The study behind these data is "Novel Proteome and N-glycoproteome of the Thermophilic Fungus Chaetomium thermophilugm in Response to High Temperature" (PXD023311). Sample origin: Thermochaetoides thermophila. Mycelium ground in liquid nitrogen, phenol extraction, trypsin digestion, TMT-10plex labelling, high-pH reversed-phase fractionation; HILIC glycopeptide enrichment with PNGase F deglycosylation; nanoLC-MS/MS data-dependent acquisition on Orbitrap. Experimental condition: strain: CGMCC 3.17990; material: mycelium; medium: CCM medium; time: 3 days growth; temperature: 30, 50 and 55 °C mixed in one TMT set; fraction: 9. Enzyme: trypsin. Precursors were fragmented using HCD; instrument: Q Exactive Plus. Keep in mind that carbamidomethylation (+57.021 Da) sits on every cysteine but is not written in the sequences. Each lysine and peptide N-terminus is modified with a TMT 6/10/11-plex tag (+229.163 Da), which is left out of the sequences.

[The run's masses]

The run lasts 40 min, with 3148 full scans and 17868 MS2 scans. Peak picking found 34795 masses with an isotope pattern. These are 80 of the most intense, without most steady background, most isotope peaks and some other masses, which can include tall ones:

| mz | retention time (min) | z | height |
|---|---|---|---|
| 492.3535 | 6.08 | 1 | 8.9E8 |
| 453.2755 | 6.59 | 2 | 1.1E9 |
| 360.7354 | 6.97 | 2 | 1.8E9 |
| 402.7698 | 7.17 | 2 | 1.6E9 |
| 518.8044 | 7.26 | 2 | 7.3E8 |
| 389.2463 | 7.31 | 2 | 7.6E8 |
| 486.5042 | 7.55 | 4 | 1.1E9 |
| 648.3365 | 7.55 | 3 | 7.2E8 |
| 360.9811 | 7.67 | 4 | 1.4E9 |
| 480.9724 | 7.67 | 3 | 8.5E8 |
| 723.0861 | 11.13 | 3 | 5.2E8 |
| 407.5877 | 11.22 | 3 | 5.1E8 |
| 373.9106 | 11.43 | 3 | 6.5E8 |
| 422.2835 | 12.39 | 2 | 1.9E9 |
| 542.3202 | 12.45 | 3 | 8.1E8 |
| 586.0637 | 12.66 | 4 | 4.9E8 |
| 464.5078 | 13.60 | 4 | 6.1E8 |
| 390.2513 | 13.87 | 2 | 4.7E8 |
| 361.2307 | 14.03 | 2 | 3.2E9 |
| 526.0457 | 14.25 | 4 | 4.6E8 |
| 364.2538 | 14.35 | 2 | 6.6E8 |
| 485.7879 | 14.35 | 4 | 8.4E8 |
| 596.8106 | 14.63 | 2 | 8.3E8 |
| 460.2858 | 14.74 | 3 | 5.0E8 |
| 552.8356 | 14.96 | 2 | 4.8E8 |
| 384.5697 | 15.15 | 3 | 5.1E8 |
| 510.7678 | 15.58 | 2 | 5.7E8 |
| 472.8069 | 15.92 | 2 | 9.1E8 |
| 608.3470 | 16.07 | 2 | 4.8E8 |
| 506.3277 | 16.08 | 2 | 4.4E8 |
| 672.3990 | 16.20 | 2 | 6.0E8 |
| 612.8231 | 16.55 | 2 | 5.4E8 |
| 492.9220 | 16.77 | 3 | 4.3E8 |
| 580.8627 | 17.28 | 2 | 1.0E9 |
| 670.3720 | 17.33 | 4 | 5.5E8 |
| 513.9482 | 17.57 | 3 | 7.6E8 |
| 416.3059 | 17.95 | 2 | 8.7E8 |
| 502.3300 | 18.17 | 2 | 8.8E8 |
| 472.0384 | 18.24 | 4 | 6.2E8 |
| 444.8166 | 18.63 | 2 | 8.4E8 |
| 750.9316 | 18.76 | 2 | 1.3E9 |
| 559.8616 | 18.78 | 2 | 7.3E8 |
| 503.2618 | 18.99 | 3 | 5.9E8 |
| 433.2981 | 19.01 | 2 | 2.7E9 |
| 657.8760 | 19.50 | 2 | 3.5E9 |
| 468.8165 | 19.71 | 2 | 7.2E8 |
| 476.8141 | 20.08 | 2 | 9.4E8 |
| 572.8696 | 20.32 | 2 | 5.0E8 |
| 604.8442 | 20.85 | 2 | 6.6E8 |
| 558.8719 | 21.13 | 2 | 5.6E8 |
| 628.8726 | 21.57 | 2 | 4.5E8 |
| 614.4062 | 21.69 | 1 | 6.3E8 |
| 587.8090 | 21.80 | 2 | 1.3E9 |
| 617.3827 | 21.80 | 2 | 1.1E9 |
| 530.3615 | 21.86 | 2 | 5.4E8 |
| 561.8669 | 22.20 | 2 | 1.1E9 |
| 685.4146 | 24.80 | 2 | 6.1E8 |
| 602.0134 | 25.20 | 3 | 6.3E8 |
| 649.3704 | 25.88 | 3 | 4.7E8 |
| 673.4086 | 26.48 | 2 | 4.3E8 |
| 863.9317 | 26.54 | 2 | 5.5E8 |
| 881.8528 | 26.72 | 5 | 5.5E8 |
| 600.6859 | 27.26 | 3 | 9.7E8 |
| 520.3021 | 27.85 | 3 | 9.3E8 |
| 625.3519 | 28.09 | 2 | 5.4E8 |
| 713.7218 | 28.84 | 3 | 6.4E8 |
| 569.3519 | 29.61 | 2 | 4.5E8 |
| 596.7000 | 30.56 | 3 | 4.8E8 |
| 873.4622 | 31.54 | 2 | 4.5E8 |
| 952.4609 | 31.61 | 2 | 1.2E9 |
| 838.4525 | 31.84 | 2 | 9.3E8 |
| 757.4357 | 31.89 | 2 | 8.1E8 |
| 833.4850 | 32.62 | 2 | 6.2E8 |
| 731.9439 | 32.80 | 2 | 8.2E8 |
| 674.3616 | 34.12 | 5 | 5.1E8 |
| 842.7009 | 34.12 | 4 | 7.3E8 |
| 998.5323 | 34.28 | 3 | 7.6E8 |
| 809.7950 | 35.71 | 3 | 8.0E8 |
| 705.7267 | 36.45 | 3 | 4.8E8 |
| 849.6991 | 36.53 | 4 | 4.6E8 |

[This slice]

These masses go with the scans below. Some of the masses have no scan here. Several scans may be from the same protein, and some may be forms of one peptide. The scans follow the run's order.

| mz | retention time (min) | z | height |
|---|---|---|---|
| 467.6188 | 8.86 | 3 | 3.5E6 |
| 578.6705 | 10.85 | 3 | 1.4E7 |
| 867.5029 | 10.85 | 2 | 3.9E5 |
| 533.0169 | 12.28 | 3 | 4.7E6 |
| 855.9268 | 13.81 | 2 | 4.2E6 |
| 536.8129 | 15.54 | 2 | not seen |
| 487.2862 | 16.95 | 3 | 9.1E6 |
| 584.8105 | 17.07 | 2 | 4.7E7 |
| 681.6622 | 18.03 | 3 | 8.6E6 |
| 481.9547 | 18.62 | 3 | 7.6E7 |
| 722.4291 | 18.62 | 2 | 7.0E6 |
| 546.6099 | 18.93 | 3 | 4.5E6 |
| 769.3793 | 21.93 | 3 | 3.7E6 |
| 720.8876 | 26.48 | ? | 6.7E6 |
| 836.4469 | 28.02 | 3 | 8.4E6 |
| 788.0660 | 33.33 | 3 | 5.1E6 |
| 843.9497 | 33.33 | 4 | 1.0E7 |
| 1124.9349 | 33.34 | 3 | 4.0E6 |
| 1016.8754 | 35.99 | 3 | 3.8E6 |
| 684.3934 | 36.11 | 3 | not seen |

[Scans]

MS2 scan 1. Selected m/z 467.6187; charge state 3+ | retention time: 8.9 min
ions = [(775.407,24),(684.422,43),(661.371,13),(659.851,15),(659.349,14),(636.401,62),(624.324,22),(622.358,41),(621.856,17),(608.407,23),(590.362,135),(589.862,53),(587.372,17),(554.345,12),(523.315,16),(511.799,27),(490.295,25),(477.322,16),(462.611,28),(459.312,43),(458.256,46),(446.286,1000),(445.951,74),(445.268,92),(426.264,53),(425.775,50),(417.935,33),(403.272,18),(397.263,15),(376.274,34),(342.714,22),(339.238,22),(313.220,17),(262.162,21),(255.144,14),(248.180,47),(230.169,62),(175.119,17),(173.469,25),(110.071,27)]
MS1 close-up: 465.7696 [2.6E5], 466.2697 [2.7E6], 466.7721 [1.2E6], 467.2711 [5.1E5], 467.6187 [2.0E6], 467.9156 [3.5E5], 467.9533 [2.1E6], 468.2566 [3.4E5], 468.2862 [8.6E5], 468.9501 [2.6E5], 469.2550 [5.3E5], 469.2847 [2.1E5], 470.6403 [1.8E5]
Ions assigned:
* 376.27 = y1 +K
* 523.32 = y2 +M(ox)
* 262.16 = y2^2+
* 459.31 = y2-CH4SO
* 587.37 = y3-CH4SO
* 684.42 = y4-CH4SO
* 426.26 = b2-NH3
* 636.40 = b4-NH3
* 446.29 = precursor-CH4SO^3+
* 230.17 = intact tag
Peptide matches:
1. GRPLPQM(ox)K (confidence 0.90)
Source protein: Alpha-aminoadipate reductase (CTHT_0055440, G0SC05, Chaetomium thermophilum)

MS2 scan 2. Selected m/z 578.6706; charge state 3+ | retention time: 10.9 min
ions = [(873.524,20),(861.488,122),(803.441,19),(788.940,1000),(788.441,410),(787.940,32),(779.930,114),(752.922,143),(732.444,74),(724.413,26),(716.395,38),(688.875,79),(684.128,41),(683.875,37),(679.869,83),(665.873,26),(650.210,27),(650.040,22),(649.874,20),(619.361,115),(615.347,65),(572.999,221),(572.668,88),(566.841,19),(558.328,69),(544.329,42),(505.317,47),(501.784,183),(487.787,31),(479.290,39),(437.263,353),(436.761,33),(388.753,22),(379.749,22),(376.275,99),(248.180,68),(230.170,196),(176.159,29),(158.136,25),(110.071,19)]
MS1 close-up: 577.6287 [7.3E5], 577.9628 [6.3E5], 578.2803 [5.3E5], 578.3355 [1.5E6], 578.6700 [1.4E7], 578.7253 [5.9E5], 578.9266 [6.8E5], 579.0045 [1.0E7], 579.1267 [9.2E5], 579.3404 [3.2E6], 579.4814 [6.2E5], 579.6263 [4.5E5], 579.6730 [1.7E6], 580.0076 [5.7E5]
Ions assigned:
* 376.28 = y1 +K
* 505.32 = y2 +E
* 619.36 = y3 +N
* 732.44 = y4 +I
* 861.49 = y5 +E
* 724.41 = y8^2+ +NKD
* 379.75 = b3^2+ +GNK
* 873.52 = b4 +D
* 437.26 = b4^2+
* 501.78 = b5^2+ +E
* 558.33 = b6^2+ +I
* 615.35 = b7^2+ +N
* 679.87 = b8^2+ +E
* 572.67 = precursor-H2O^3+
* 573.00 = precursor-NH3^3+
* 230.17 = intact tag
Peptide matches:
1. GNKDEINEK (confidence 0.99)
Source protein: Alpha-keto ester reductase-like protein (CTHT_0006030, G0RYA8, Chaetomium thermophilum)

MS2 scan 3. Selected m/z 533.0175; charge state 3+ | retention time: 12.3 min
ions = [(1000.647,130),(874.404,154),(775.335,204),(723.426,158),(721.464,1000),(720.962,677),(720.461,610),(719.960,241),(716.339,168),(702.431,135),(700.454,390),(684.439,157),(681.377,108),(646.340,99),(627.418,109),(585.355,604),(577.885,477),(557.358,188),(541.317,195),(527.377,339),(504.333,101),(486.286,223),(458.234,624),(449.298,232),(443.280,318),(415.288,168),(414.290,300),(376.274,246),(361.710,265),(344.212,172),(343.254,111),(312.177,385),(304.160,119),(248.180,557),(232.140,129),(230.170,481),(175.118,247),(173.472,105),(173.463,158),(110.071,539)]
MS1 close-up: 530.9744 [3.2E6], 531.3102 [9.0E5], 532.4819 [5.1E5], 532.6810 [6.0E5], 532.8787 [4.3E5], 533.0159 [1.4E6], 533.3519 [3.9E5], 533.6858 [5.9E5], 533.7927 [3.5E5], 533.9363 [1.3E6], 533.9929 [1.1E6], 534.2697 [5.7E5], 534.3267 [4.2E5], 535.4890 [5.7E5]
Ions assigned:
* 376.27 = y1 +K
* 504.33 = y2 +Q
* 700.45 = y4 +PV
* 577.89 = y6^2+ +PK
* 627.42 = y7^2+ +V
* 344.21 = b1 +N
* 443.28 = b2 +V
* 449.30 = b4^2+ +PK
* 415.29 = a2
* 230.17 = intact tag
Peptide matches:
1. NVPKPVQK (confidence 0.85)
Source protein: RNA helicase (CTHT_0009560, G0S0C8, Chaetomium thermophilum)

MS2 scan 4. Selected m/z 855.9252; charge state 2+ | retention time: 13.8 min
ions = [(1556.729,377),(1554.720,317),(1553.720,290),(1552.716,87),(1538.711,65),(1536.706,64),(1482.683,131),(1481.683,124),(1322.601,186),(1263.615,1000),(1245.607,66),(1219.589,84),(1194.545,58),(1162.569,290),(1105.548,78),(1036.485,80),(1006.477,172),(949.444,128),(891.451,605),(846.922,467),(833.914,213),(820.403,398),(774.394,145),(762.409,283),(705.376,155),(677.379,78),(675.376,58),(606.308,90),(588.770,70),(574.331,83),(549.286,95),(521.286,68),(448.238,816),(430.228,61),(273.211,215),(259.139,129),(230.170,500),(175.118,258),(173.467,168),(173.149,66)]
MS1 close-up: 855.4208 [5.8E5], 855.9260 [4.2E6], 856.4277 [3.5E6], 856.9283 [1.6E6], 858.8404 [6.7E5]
Ions assigned:
* 175.12 = y1 +R
* 574.33 = y6
* 675.38 = y7 +T
* 762.41 = y8 +S
* 891.45 = y9 +E
* 1006.48 = y10 +D
* 1105.55 = y11 +V
* 1162.57 = y12 +G
* 1263.62 = y13 +T
* 448.24 = b1 +W(diox)
* 549.29 = b2 +T
* 606.31 = b3 +G
* 705.38 = b4 +V
* 820.40 = b5 +D
* 949.44 = b6 +E
* 1036.49 = b7 +S
* 1194.55 = b9 +TG
* 1322.60 = b11 +AG
* 259.14 = y2-NH3
* 1245.61 = y13-H2O
* 521.29 = a2
* 677.38 = a4
* 846.92 = precursor-H2O^2+
* 230.17 = intact tag
Peptide matches:
1. W(diox)TGVDESTGAGITR (confidence 0.90)
Source protein: Alpha-aminoadipate reductase (CTHT_0055440, G0SC05, Chaetomium thermophilum)

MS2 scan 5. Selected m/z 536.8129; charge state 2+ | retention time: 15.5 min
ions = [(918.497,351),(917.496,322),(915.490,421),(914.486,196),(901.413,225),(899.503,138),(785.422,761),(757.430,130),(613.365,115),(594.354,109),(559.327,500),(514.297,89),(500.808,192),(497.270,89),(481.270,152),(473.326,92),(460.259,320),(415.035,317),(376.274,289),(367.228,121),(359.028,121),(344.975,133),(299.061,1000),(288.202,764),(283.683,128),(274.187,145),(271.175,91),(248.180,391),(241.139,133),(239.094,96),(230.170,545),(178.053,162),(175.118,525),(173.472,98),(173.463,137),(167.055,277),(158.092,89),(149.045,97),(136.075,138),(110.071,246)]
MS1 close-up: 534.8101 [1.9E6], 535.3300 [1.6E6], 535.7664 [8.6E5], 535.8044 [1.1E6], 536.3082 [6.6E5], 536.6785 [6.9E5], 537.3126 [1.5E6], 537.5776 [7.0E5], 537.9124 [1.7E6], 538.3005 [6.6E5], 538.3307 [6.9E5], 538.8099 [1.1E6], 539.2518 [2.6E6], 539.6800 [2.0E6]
Ions assigned:
* 175.12 = y1 +R
* 288.20 = y2 +L
* 514.30 = y4 +PE
* 613.37 = y5 +V
* 460.26 = b2 +TE
* 559.33 = b3 +V
* 785.42 = b5 +PE
* 158.09 = y1-NH3
* 271.18 = y2-NH3
* 497.27 = y4-NH3
* 757.43 = a5
* 230.17 = intact tag
Peptide matches:
1. TEVPELR (confidence 0.95)
Source protein: Alpha-aminoadipate reductase (CTHT_0055440, G0SC05, Chaetomium thermophilum)

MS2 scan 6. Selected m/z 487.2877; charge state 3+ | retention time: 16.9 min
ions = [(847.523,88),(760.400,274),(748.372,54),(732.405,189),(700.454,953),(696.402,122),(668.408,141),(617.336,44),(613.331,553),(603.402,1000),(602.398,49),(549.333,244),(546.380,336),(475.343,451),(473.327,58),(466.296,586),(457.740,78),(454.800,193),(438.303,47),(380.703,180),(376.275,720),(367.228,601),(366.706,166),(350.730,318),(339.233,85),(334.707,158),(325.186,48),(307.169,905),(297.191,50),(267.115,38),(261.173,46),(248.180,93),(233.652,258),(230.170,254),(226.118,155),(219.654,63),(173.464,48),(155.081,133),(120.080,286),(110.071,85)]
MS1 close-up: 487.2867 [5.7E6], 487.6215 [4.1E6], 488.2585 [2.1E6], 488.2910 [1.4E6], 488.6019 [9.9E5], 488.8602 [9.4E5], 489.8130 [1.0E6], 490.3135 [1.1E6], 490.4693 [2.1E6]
Ions assigned:
* 376.28 = y1 +K
* 475.34 = y2 +V
* 546.38 = y3 +A
* 603.40 = y4 +G
* 700.45 = y5 +P
* 350.73 = y5^2+
* 847.52 = y6 +F
* 367.23 = b1 +H
* 466.30 = b2 +V
* 233.65 = b2^2+
* 613.33 = b3 +M(ox)
* 307.17 = b3^2+
* 760.40 = b4 +F
* 380.70 = b4^2+
* 457.74 = b6^2+ +PG
* 549.33 = b3-CH4SO
* 696.40 = b4-CH4SO
* 339.23 = a1
* 438.30 = a2
* 732.41 = a4
* 155.08 = int PG
* 226.12 = int PGA
* 325.19 = int PGAV
* 110.07 = immonium H
* 120.08 = immonium F
* 230.17 = intact tag
Peptide matches:
1. HVM(ox)FPGAVK (confidence 0.99)
Source protein: 2-oxoisovalerate dehydrogenase subunit alpha (CTHT_0043530, G0S8V2, Chaetomium thermophilum)

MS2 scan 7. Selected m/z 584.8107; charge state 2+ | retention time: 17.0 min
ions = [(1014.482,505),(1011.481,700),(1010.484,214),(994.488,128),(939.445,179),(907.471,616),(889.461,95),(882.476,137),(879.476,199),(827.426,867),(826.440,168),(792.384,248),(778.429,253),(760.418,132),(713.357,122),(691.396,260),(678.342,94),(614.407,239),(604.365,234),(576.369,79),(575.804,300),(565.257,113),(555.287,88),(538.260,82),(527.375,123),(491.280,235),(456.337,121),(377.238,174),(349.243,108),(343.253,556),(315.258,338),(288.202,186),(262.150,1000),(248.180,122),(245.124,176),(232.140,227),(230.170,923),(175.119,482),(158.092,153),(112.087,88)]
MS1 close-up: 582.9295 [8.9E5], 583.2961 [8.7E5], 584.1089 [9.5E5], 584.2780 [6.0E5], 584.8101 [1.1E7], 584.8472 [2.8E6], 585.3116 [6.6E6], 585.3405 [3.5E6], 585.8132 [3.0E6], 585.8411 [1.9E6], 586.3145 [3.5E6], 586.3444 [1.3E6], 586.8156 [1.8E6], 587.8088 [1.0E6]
Ions assigned:
* 175.12 = y1 +R
* 262.15 = y2 +S
* 565.26 = y5 +SSE
* 678.34 = y6 +L
* 792.38 = y7 +N
* 377.24 = b1 +F
* 491.28 = b2 +N
* 604.37 = b3 +L
* 691.40 = b4 +S
* 778.43 = b5 +S
* 907.47 = b6 +E
* 158.09 = y1-NH3
* 245.12 = y2-NH3
* 760.42 = b5-H2O
* 889.46 = b6-H2O
* 349.24 = a1
* 576.37 = a3
* 879.48 = a6
* 575.80 = precursor-H2O^2+
* 112.09 = immonium R-NH3
* 230.17 = intact tag
Peptide matches:
1. FNLSSESR (confidence 0.99)
Source protein: Alpha-aminoadipate reductase (CTHT_0055440, G0SC05, Chaetomium thermophilum)

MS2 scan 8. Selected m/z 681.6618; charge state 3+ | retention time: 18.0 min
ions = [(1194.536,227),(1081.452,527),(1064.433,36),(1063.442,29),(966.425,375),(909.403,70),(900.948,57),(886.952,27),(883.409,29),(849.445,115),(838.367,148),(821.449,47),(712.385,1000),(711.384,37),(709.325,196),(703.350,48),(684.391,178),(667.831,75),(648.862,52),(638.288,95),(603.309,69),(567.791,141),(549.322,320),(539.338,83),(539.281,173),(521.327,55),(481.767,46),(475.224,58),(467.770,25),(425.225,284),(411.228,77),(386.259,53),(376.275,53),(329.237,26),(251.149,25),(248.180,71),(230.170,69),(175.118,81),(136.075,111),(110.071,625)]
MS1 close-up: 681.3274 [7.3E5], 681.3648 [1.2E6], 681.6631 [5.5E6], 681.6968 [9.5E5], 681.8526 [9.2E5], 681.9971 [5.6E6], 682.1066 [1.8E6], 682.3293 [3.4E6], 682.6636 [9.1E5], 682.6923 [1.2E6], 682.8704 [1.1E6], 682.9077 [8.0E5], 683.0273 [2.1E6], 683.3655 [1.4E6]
Ions assigned:
* 175.12 = y1 +R
* 475.22 = y4 +GNE
* 638.29 = y5 +Y
* 709.33 = y6 +A
* 838.37 = y7 +E
* 909.40 = y8 +A
* 966.43 = y9 +G
* 1081.45 = y10 +D
* 1194.54 = y11 +L
* 329.24 = b1 +V
* 386.26 = b2 +G
* 549.32 = b3 +Y
* 712.39 = b4 +Y
* 849.45 = b5 +H
* 425.23 = b5^2+
* 481.77 = b6^2+ +L
* 539.28 = b7^2+ +D
* 567.79 = b8^2+ +G
* 603.31 = b9^2+ +A
* 667.83 = b10^2+ +E
* 703.35 = b11^2+ +A
* 1063.44 = y10-H2O
* 1064.43 = y10-NH3
* 521.33 = a3
* 684.39 = a4
* 821.45 = a5
* 251.15 = int HL
* 110.07 = immonium H
* 136.08 = immonium Y
* 230.17 = intact tag
Peptide matches:
1. VGYYHLDGAEAYGNER (confidence 0.99)
Source protein: Alpha-keto ester reductase-like protein (CTHT_0006030, G0RYA8, Chaetomium thermophilum)

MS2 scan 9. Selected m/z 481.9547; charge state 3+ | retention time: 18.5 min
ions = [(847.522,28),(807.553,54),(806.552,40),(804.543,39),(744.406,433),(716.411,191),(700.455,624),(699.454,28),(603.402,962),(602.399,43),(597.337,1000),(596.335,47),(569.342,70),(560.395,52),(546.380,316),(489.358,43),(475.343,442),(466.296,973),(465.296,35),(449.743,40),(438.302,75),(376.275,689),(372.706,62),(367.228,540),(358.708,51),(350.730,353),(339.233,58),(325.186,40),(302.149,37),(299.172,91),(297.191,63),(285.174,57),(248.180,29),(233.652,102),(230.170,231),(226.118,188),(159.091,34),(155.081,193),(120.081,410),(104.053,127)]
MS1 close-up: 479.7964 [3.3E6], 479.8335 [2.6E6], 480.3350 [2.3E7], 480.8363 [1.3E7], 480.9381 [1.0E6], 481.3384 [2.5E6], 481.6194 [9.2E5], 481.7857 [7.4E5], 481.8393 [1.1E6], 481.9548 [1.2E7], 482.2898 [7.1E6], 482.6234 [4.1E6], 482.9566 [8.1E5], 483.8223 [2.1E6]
Relative to scan 6, this peptide measures about 16.00 Da lighter. Recurring here: that scan's b2^2+, y1, y2, y3, y4, y5, y5^2+ and y6. Shifted by that mass, divided by the ion's charge: scan 6's b3 to 597.34, b3^2+ to 299.17, b4 to 744.41, b4^2+ to 372.71, b6^2+ to 449.74.
Ions assigned:
* 376.28 = y1 +K
* 475.34 = y2 +V
* 546.38 = y3 +A
* 603.40 = y4 +G
* 700.46 = y5 +P
* 350.73 = y5^2+
* 847.52 = y6 +F
* 367.23 = b1 +H
* 466.30 = b2 +V
* 233.65 = b2^2+
* 597.34 = b3 +M
* 299.17 = b3^2+
* 744.41 = b4 +F
* 372.71 = b4^2+
* 449.74 = b6^2+ +PG
* 339.23 = a1
* 438.30 = a2
* 569.34 = a3
* 716.41 = a4
* 155.08 = int PG
* 226.12 = int PGA
* 302.15 = int FPG
* 325.19 = int PGAV
* 104.05 = immonium M
* 120.08 = immonium F
* 230.17 = intact tag
Peptide matches:
1. HVMFPGAVK (confidence 0.99)
Source protein: 2-oxoisovalerate dehydrogenase subunit alpha (CTHT_0043530, G0S8V2, Chaetomium thermophilum)

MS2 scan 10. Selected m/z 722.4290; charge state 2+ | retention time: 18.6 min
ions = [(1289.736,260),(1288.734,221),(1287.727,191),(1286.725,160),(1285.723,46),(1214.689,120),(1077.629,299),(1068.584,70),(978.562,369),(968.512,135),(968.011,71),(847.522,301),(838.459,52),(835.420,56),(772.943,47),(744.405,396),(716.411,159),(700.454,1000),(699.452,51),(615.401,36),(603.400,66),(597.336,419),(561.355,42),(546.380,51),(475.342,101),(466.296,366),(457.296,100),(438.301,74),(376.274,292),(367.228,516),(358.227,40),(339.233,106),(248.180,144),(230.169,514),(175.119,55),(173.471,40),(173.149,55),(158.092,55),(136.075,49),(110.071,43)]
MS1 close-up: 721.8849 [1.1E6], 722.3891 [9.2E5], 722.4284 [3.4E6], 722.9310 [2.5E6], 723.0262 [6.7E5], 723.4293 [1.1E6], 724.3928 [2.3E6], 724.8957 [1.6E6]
Same neutral mass as scan 9, in a different charge state and at about the same time. Shared peaks include scan 9's b3, b4, y1, y2, y3, y4, y5 and y6.
Ions assigned:
* 376.27 = y1 +K
* 475.34 = y2 +V
* 546.38 = y3 +A
* 603.40 = y4 +G
* 700.45 = y5 +P
* 847.52 = y6 +F
* 978.56 = y7 +M
* 1077.63 = y8 +V
* 367.23 = b1 +H
* 466.30 = b2 +V
* 597.34 = b3 +M
* 744.41 = b4 +F
* 1068.58 = b8
* 339.23 = a1
* 438.30 = a2
* 716.41 = a4
* 110.07 = immonium H
* 230.17 = intact tag
Peptide matches:
1. HVMFPGAVK (confidence 0.99)
Source protein: 2-oxoisovalerate dehydrogenase subunit alpha (CTHT_0043530, G0S8V2, Chaetomium thermophilum)

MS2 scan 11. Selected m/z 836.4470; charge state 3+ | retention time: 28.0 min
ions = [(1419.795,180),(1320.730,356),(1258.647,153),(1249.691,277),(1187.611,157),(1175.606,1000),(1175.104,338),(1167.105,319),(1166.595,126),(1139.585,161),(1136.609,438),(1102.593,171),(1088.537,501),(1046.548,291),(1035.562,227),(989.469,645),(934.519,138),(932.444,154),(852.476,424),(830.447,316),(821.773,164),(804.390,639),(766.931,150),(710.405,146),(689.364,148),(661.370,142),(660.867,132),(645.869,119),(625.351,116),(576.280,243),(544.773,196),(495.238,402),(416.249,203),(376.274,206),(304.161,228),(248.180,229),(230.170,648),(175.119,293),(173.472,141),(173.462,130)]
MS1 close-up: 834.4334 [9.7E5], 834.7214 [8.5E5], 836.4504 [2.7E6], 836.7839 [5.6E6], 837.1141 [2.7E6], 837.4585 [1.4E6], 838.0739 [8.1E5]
Ions assigned:
* 175.12 = y1 +R
* 304.16 = y2 +E
* 934.52 = y6
* 1035.56 = y7 +T
* 1136.61 = y8 +T
* 1249.69 = y9 +L
* 625.35 = y9^2+
* 1320.73 = y10 +A
* 660.87 = y10^2+
* 1419.80 = y11 +V
* 710.41 = y11^2+
* 852.48 = y14^2+ +QGV
* 1046.55 = y17^2+ +CLD
* 416.25 = b1 +W
* 576.28 = b2 +C
* 689.36 = b3 +L
* 804.39 = b4 +D
* 932.44 = b5 +Q
* 989.47 = b6 +G
* 1088.54 = b7 +V
* 1187.61 = b8 +V
* 1258.65 = b9 +A
* 1102.59 = b16^2+
* 1167.11 = b17^2+ +E
* 661.37 = a3
* 830.45 = precursor-H2O^3+
* 230.17 = intact tag
Peptide matches:
1. WCLDQGVVALTTSGKEER (confidence 0.99)
Source protein: Alpha-keto ester reductase-like protein (CTHT_0006030, G0RYA8, Chaetomium thermophilum)

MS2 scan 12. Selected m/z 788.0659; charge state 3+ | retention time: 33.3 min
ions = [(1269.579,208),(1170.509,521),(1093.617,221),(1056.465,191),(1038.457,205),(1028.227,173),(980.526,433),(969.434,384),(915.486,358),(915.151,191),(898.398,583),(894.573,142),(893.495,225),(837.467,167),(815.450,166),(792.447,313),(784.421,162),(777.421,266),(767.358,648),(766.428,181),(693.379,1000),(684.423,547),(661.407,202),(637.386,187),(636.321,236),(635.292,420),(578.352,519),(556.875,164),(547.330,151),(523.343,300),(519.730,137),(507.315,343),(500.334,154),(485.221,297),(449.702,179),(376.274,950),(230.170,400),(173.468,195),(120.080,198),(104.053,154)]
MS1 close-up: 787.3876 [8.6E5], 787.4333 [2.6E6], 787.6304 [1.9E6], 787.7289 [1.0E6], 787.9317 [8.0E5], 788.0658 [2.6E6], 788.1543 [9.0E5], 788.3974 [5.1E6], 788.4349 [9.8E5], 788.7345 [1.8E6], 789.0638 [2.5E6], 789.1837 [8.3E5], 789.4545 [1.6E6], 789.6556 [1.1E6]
Ions assigned:
* 376.27 = y1 +K
* 507.32 = y2 +M
* 578.35 = y3 +A
* 693.38 = y4 +D
* 792.45 = y5 +V
* 893.50 = y6 +T
* 980.53 = y7 +S
* 1093.62 = y8 +L
* 636.32 = b3 +YQD
* 767.36 = b4 +M
* 898.40 = b5 +M
* 969.43 = b6 +A
* 1056.47 = b7 +S
* 1170.51 = b8 +N
* 1269.58 = b9 +V
* 1038.46 = b7-H2O
* 104.05 = immonium M
* 230.17 = intact tag
Peptide matches:
1. YQDMMASNVLSTVDAMK (confidence 0.99)
Source protein: Alpha-aminoadipate reductase (CTHT_0055440, G0SC05, Chaetomium thermophilum)

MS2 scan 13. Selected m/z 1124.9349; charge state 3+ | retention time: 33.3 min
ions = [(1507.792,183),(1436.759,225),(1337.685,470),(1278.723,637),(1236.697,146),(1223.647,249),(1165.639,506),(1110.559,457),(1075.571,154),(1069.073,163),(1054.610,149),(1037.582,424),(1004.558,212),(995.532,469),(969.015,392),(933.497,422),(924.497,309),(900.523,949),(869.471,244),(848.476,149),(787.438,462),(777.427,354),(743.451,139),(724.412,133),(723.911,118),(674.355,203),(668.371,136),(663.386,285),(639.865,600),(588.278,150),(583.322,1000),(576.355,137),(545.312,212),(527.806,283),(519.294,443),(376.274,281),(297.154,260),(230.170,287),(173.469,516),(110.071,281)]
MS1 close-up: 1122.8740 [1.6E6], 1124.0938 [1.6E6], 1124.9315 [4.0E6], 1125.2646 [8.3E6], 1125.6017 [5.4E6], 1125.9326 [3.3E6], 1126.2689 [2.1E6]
Ions assigned:
* 376.27 = y1 +K
* 576.36 = y3 +AE
* 663.39 = y4 +S
* 777.43 = y5 +N
* 924.50 = y6 +F
* 995.53 = y7 +A
* 1110.56 = y8 +D
* 1223.65 = y9 +L
* 1337.69 = y10 +N
* 1436.76 = y11 +V
* 1507.79 = y12 +A
* 545.31 = b3 +SLD
* 674.36 = b4 +E
* 787.44 = b5 +L
* 900.52 = b6 +L
* 1037.58 = b7 +H
* 519.29 = b7^2+
* 1165.64 = b8 +Q
* 583.32 = b8^2+
* 1278.72 = b9 +L
* 639.87 = b9^2+
* 723.91 = b11^2+ +PA
* 869.47 = b13^2+ +QY
* 933.50 = b14^2+ +Q
* 969.02 = b15^2+ +A
* 1075.57 = b17^2+ +VN
* 297.15 = int PAQ
* 588.28 = int PAQYQ
* 110.07 = immonium H
* 230.17 = intact tag
* 724.41 = b11^2+ isotope
Peptide matches:
1. SLDELLHQLPAQYQAVNLDAFNSAEK (confidence 0.99)
Source protein: Alpha-aminoadipate reductase (CTHT_0055440, G0SC05, Chaetomium thermophilum)

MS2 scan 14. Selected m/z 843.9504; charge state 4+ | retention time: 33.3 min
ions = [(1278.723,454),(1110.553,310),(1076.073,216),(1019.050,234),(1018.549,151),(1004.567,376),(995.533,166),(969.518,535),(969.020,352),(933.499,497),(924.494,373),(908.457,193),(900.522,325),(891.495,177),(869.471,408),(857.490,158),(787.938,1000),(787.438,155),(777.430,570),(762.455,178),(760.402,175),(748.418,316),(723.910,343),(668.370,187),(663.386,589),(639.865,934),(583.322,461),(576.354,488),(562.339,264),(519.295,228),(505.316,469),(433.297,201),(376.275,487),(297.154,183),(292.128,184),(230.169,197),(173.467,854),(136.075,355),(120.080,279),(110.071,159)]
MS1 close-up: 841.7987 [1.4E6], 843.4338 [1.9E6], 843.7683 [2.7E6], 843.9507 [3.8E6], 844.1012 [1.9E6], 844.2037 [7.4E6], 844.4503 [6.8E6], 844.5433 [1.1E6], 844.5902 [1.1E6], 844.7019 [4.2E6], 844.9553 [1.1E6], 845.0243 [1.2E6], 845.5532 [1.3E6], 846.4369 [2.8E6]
The same neutral mass as scan 13, in a different charge state and at about the same time. Recurring here: that scan's b15^2+, y1, y3, y4, y5, y6, y7 and y8.
Ions assigned:
* 376.28 = y1 +K
* 505.32 = y2 +E
* 576.35 = y3 +A
* 663.39 = y4 +S
* 777.43 = y5 +N
* 924.49 = y6 +F
* 995.53 = y7 +A
* 1110.55 = y8 +D
* 787.44 = b5
* 900.52 = b6 +L
* 519.30 = b7^2+ +H
* 583.32 = b8^2+ +Q
* 1278.72 = b9 +L
* 639.87 = b9^2+
* 723.91 = b11^2+ +PA
* 787.94 = b12^2+ +Q
* 869.47 = b13^2+ +Y
* 933.50 = b14^2+ +Q
* 969.02 = b15^2+ +A
* 1018.55 = b16^2+ +V
* 760.40 = y5-NH3
* 292.13 = int QY
* 297.15 = int PAQ
* 110.07 = immonium H
* 120.08 = immonium F
* 136.08 = immonium Y
* 230.17 = intact tag
* 969.52 = b15^2+ isotope
* 1019.05 = b16^2+ isotope
Peptide matches:
1. SLDELLHQLPAQYQAVNLDAFNSAEK (confidence 0.99)
Source protein: Alpha-aminoadipate reductase (CTHT_0055440, G0SC05, Chaetomium thermophilum)

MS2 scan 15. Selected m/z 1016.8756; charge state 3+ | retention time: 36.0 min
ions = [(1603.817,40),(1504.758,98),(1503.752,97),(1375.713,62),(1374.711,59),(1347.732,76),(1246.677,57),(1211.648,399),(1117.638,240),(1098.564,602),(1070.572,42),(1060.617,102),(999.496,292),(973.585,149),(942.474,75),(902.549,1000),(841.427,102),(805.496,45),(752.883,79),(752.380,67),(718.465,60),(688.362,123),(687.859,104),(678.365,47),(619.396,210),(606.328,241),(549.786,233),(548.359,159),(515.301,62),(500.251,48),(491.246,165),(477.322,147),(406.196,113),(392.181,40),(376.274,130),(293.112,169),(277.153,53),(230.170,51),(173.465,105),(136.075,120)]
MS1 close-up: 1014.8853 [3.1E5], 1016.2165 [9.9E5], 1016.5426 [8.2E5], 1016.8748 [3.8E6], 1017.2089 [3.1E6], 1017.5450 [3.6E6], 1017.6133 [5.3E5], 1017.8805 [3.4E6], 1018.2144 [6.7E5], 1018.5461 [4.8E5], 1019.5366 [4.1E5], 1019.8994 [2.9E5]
Ions assigned:
* 376.27 = y1 +K
* 477.32 = y2 +T
* 548.36 = y3 +A
* 619.40 = y4 +A
* 718.47 = y5 +V
* 805.50 = y6 +S
* 902.55 = y7 +P
* 973.59 = y8 +A
* 1060.62 = y9 +S
* 1117.64 = y10 +G
* 1246.68 = y11 +E
* 1347.73 = y12 +T
* 515.30 = b3 +GLD
* 678.37 = b4 +Y
* 841.43 = b5 +Y
* 942.47 = b6 +T
* 999.50 = b7 +G
* 1098.56 = b8 +V
* 1211.65 = b9 +I
* 1374.71 = b10 +Y
* 1503.75 = b11 +E
* 1070.57 = a8
* 277.15 = int IY
* 293.11 = int YE
* 392.18 = int LDY
* 406.20 = int IYE
* 491.25 = int YEVV
* 136.08 = immonium Y
* 230.17 = intact tag
* 1375.71 = b10 isotope
* 1504.76 = b11 isotope
Peptide matches:
1. GLDYYTGVIYEVVTEGSAPSVAATK (confidence 0.99)
Source protein: Histidine--tRNA ligase, mitochondrial (CTHT_0057790, G0SCM8, Chaetomium thermophilum)

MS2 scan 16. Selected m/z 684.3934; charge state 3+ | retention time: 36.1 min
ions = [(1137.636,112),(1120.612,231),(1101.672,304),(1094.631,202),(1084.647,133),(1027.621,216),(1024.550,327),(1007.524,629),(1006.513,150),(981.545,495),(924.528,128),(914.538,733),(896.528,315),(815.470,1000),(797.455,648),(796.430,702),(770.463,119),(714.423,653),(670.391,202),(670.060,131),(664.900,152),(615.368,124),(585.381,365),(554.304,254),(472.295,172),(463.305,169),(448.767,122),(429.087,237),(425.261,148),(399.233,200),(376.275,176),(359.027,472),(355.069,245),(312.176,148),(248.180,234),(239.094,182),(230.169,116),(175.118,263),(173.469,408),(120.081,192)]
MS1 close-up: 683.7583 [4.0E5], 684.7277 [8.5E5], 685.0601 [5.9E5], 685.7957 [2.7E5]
Ions assigned: no assignments
Peptide matches: no reliable match

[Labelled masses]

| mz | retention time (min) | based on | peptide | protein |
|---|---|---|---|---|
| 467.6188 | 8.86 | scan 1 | GRPLPQM(ox)K | Alpha-aminoadipate reductase (G0SC05) |
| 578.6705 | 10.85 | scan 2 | GNKDEINEK | Alpha-keto ester reductase-like protein (G0RYA8) |
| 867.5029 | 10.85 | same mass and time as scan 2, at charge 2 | GNKDEINEK | Alpha-keto ester reductase-like protein (G0RYA8) |
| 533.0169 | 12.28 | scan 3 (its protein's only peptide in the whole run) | NVPKPVQK | RNA helicase (G0S0C8) (rests on one peptide) |
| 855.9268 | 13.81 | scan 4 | W(diox)TGVDESTGAGITR | Alpha-aminoadipate reductase (G0SC05) |
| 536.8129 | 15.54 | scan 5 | TEVPELR | Alpha-aminoadipate reductase (G0SC05) |
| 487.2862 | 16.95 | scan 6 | HVM(ox)FPGAVK | 2-oxoisovalerate dehydrogenase subunit alpha (G0S8V2) |
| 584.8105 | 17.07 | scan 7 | FNLSSESR | Alpha-aminoadipate reductase (G0SC05) |
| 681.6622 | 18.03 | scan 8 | VGYYHLDGAEAYGNER | Alpha-keto ester reductase-like protein (G0RYA8) |
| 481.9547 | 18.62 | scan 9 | HVMFPGAVK | 2-oxoisovalerate dehydrogenase subunit alpha (G0S8V2) |
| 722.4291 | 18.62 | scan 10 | HVMFPGAVK | 2-oxoisovalerate dehydrogenase subunit alpha (G0S8V2) |
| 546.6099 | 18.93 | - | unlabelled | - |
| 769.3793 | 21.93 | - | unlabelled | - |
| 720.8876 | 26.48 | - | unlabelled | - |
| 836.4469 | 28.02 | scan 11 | WCLDQGVVALTTSGKEER | Alpha-keto ester reductase-like protein (G0RYA8) |
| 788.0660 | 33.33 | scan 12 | YQDMMASNVLSTVDAMK | Alpha-aminoadipate reductase (G0SC05) |
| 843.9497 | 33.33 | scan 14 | SLDELLHQLPAQYQAVNLDAFNSAEK | Alpha-aminoadipate reductase (G0SC05) |
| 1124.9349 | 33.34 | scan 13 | SLDELLHQLPAQYQAVNLDAFNSAEK | Alpha-aminoadipate reductase (G0SC05) |
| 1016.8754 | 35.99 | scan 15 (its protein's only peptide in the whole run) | GLDYYTGVIYEVVTEGSAPSVAATK | Histidine--tRNA ligase, mitochondrial (G0SCM8) (rests on one peptide) |
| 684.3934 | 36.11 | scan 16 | unlabelled | - |

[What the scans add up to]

- Scans 1, 4, 5, 7, 12, 13 and 14: 6 peptides of Alpha-aminoadipate reductase (CTHT_0055440, G0SC05, Chaetomium thermophilum). These scans cover residues 154-160, 232-239, 727-752, 859-875, 1112-1125 and 1148-1155 of its 1176 residues.
- Scans 2, 8 and 11: 3 peptides of Alpha-keto ester reductase-like protein (CTHT_0006030, G0RYA8, Chaetomium thermophilum). These scans cover residues 35-43, 54-69 and 243-260 of its 304 residues.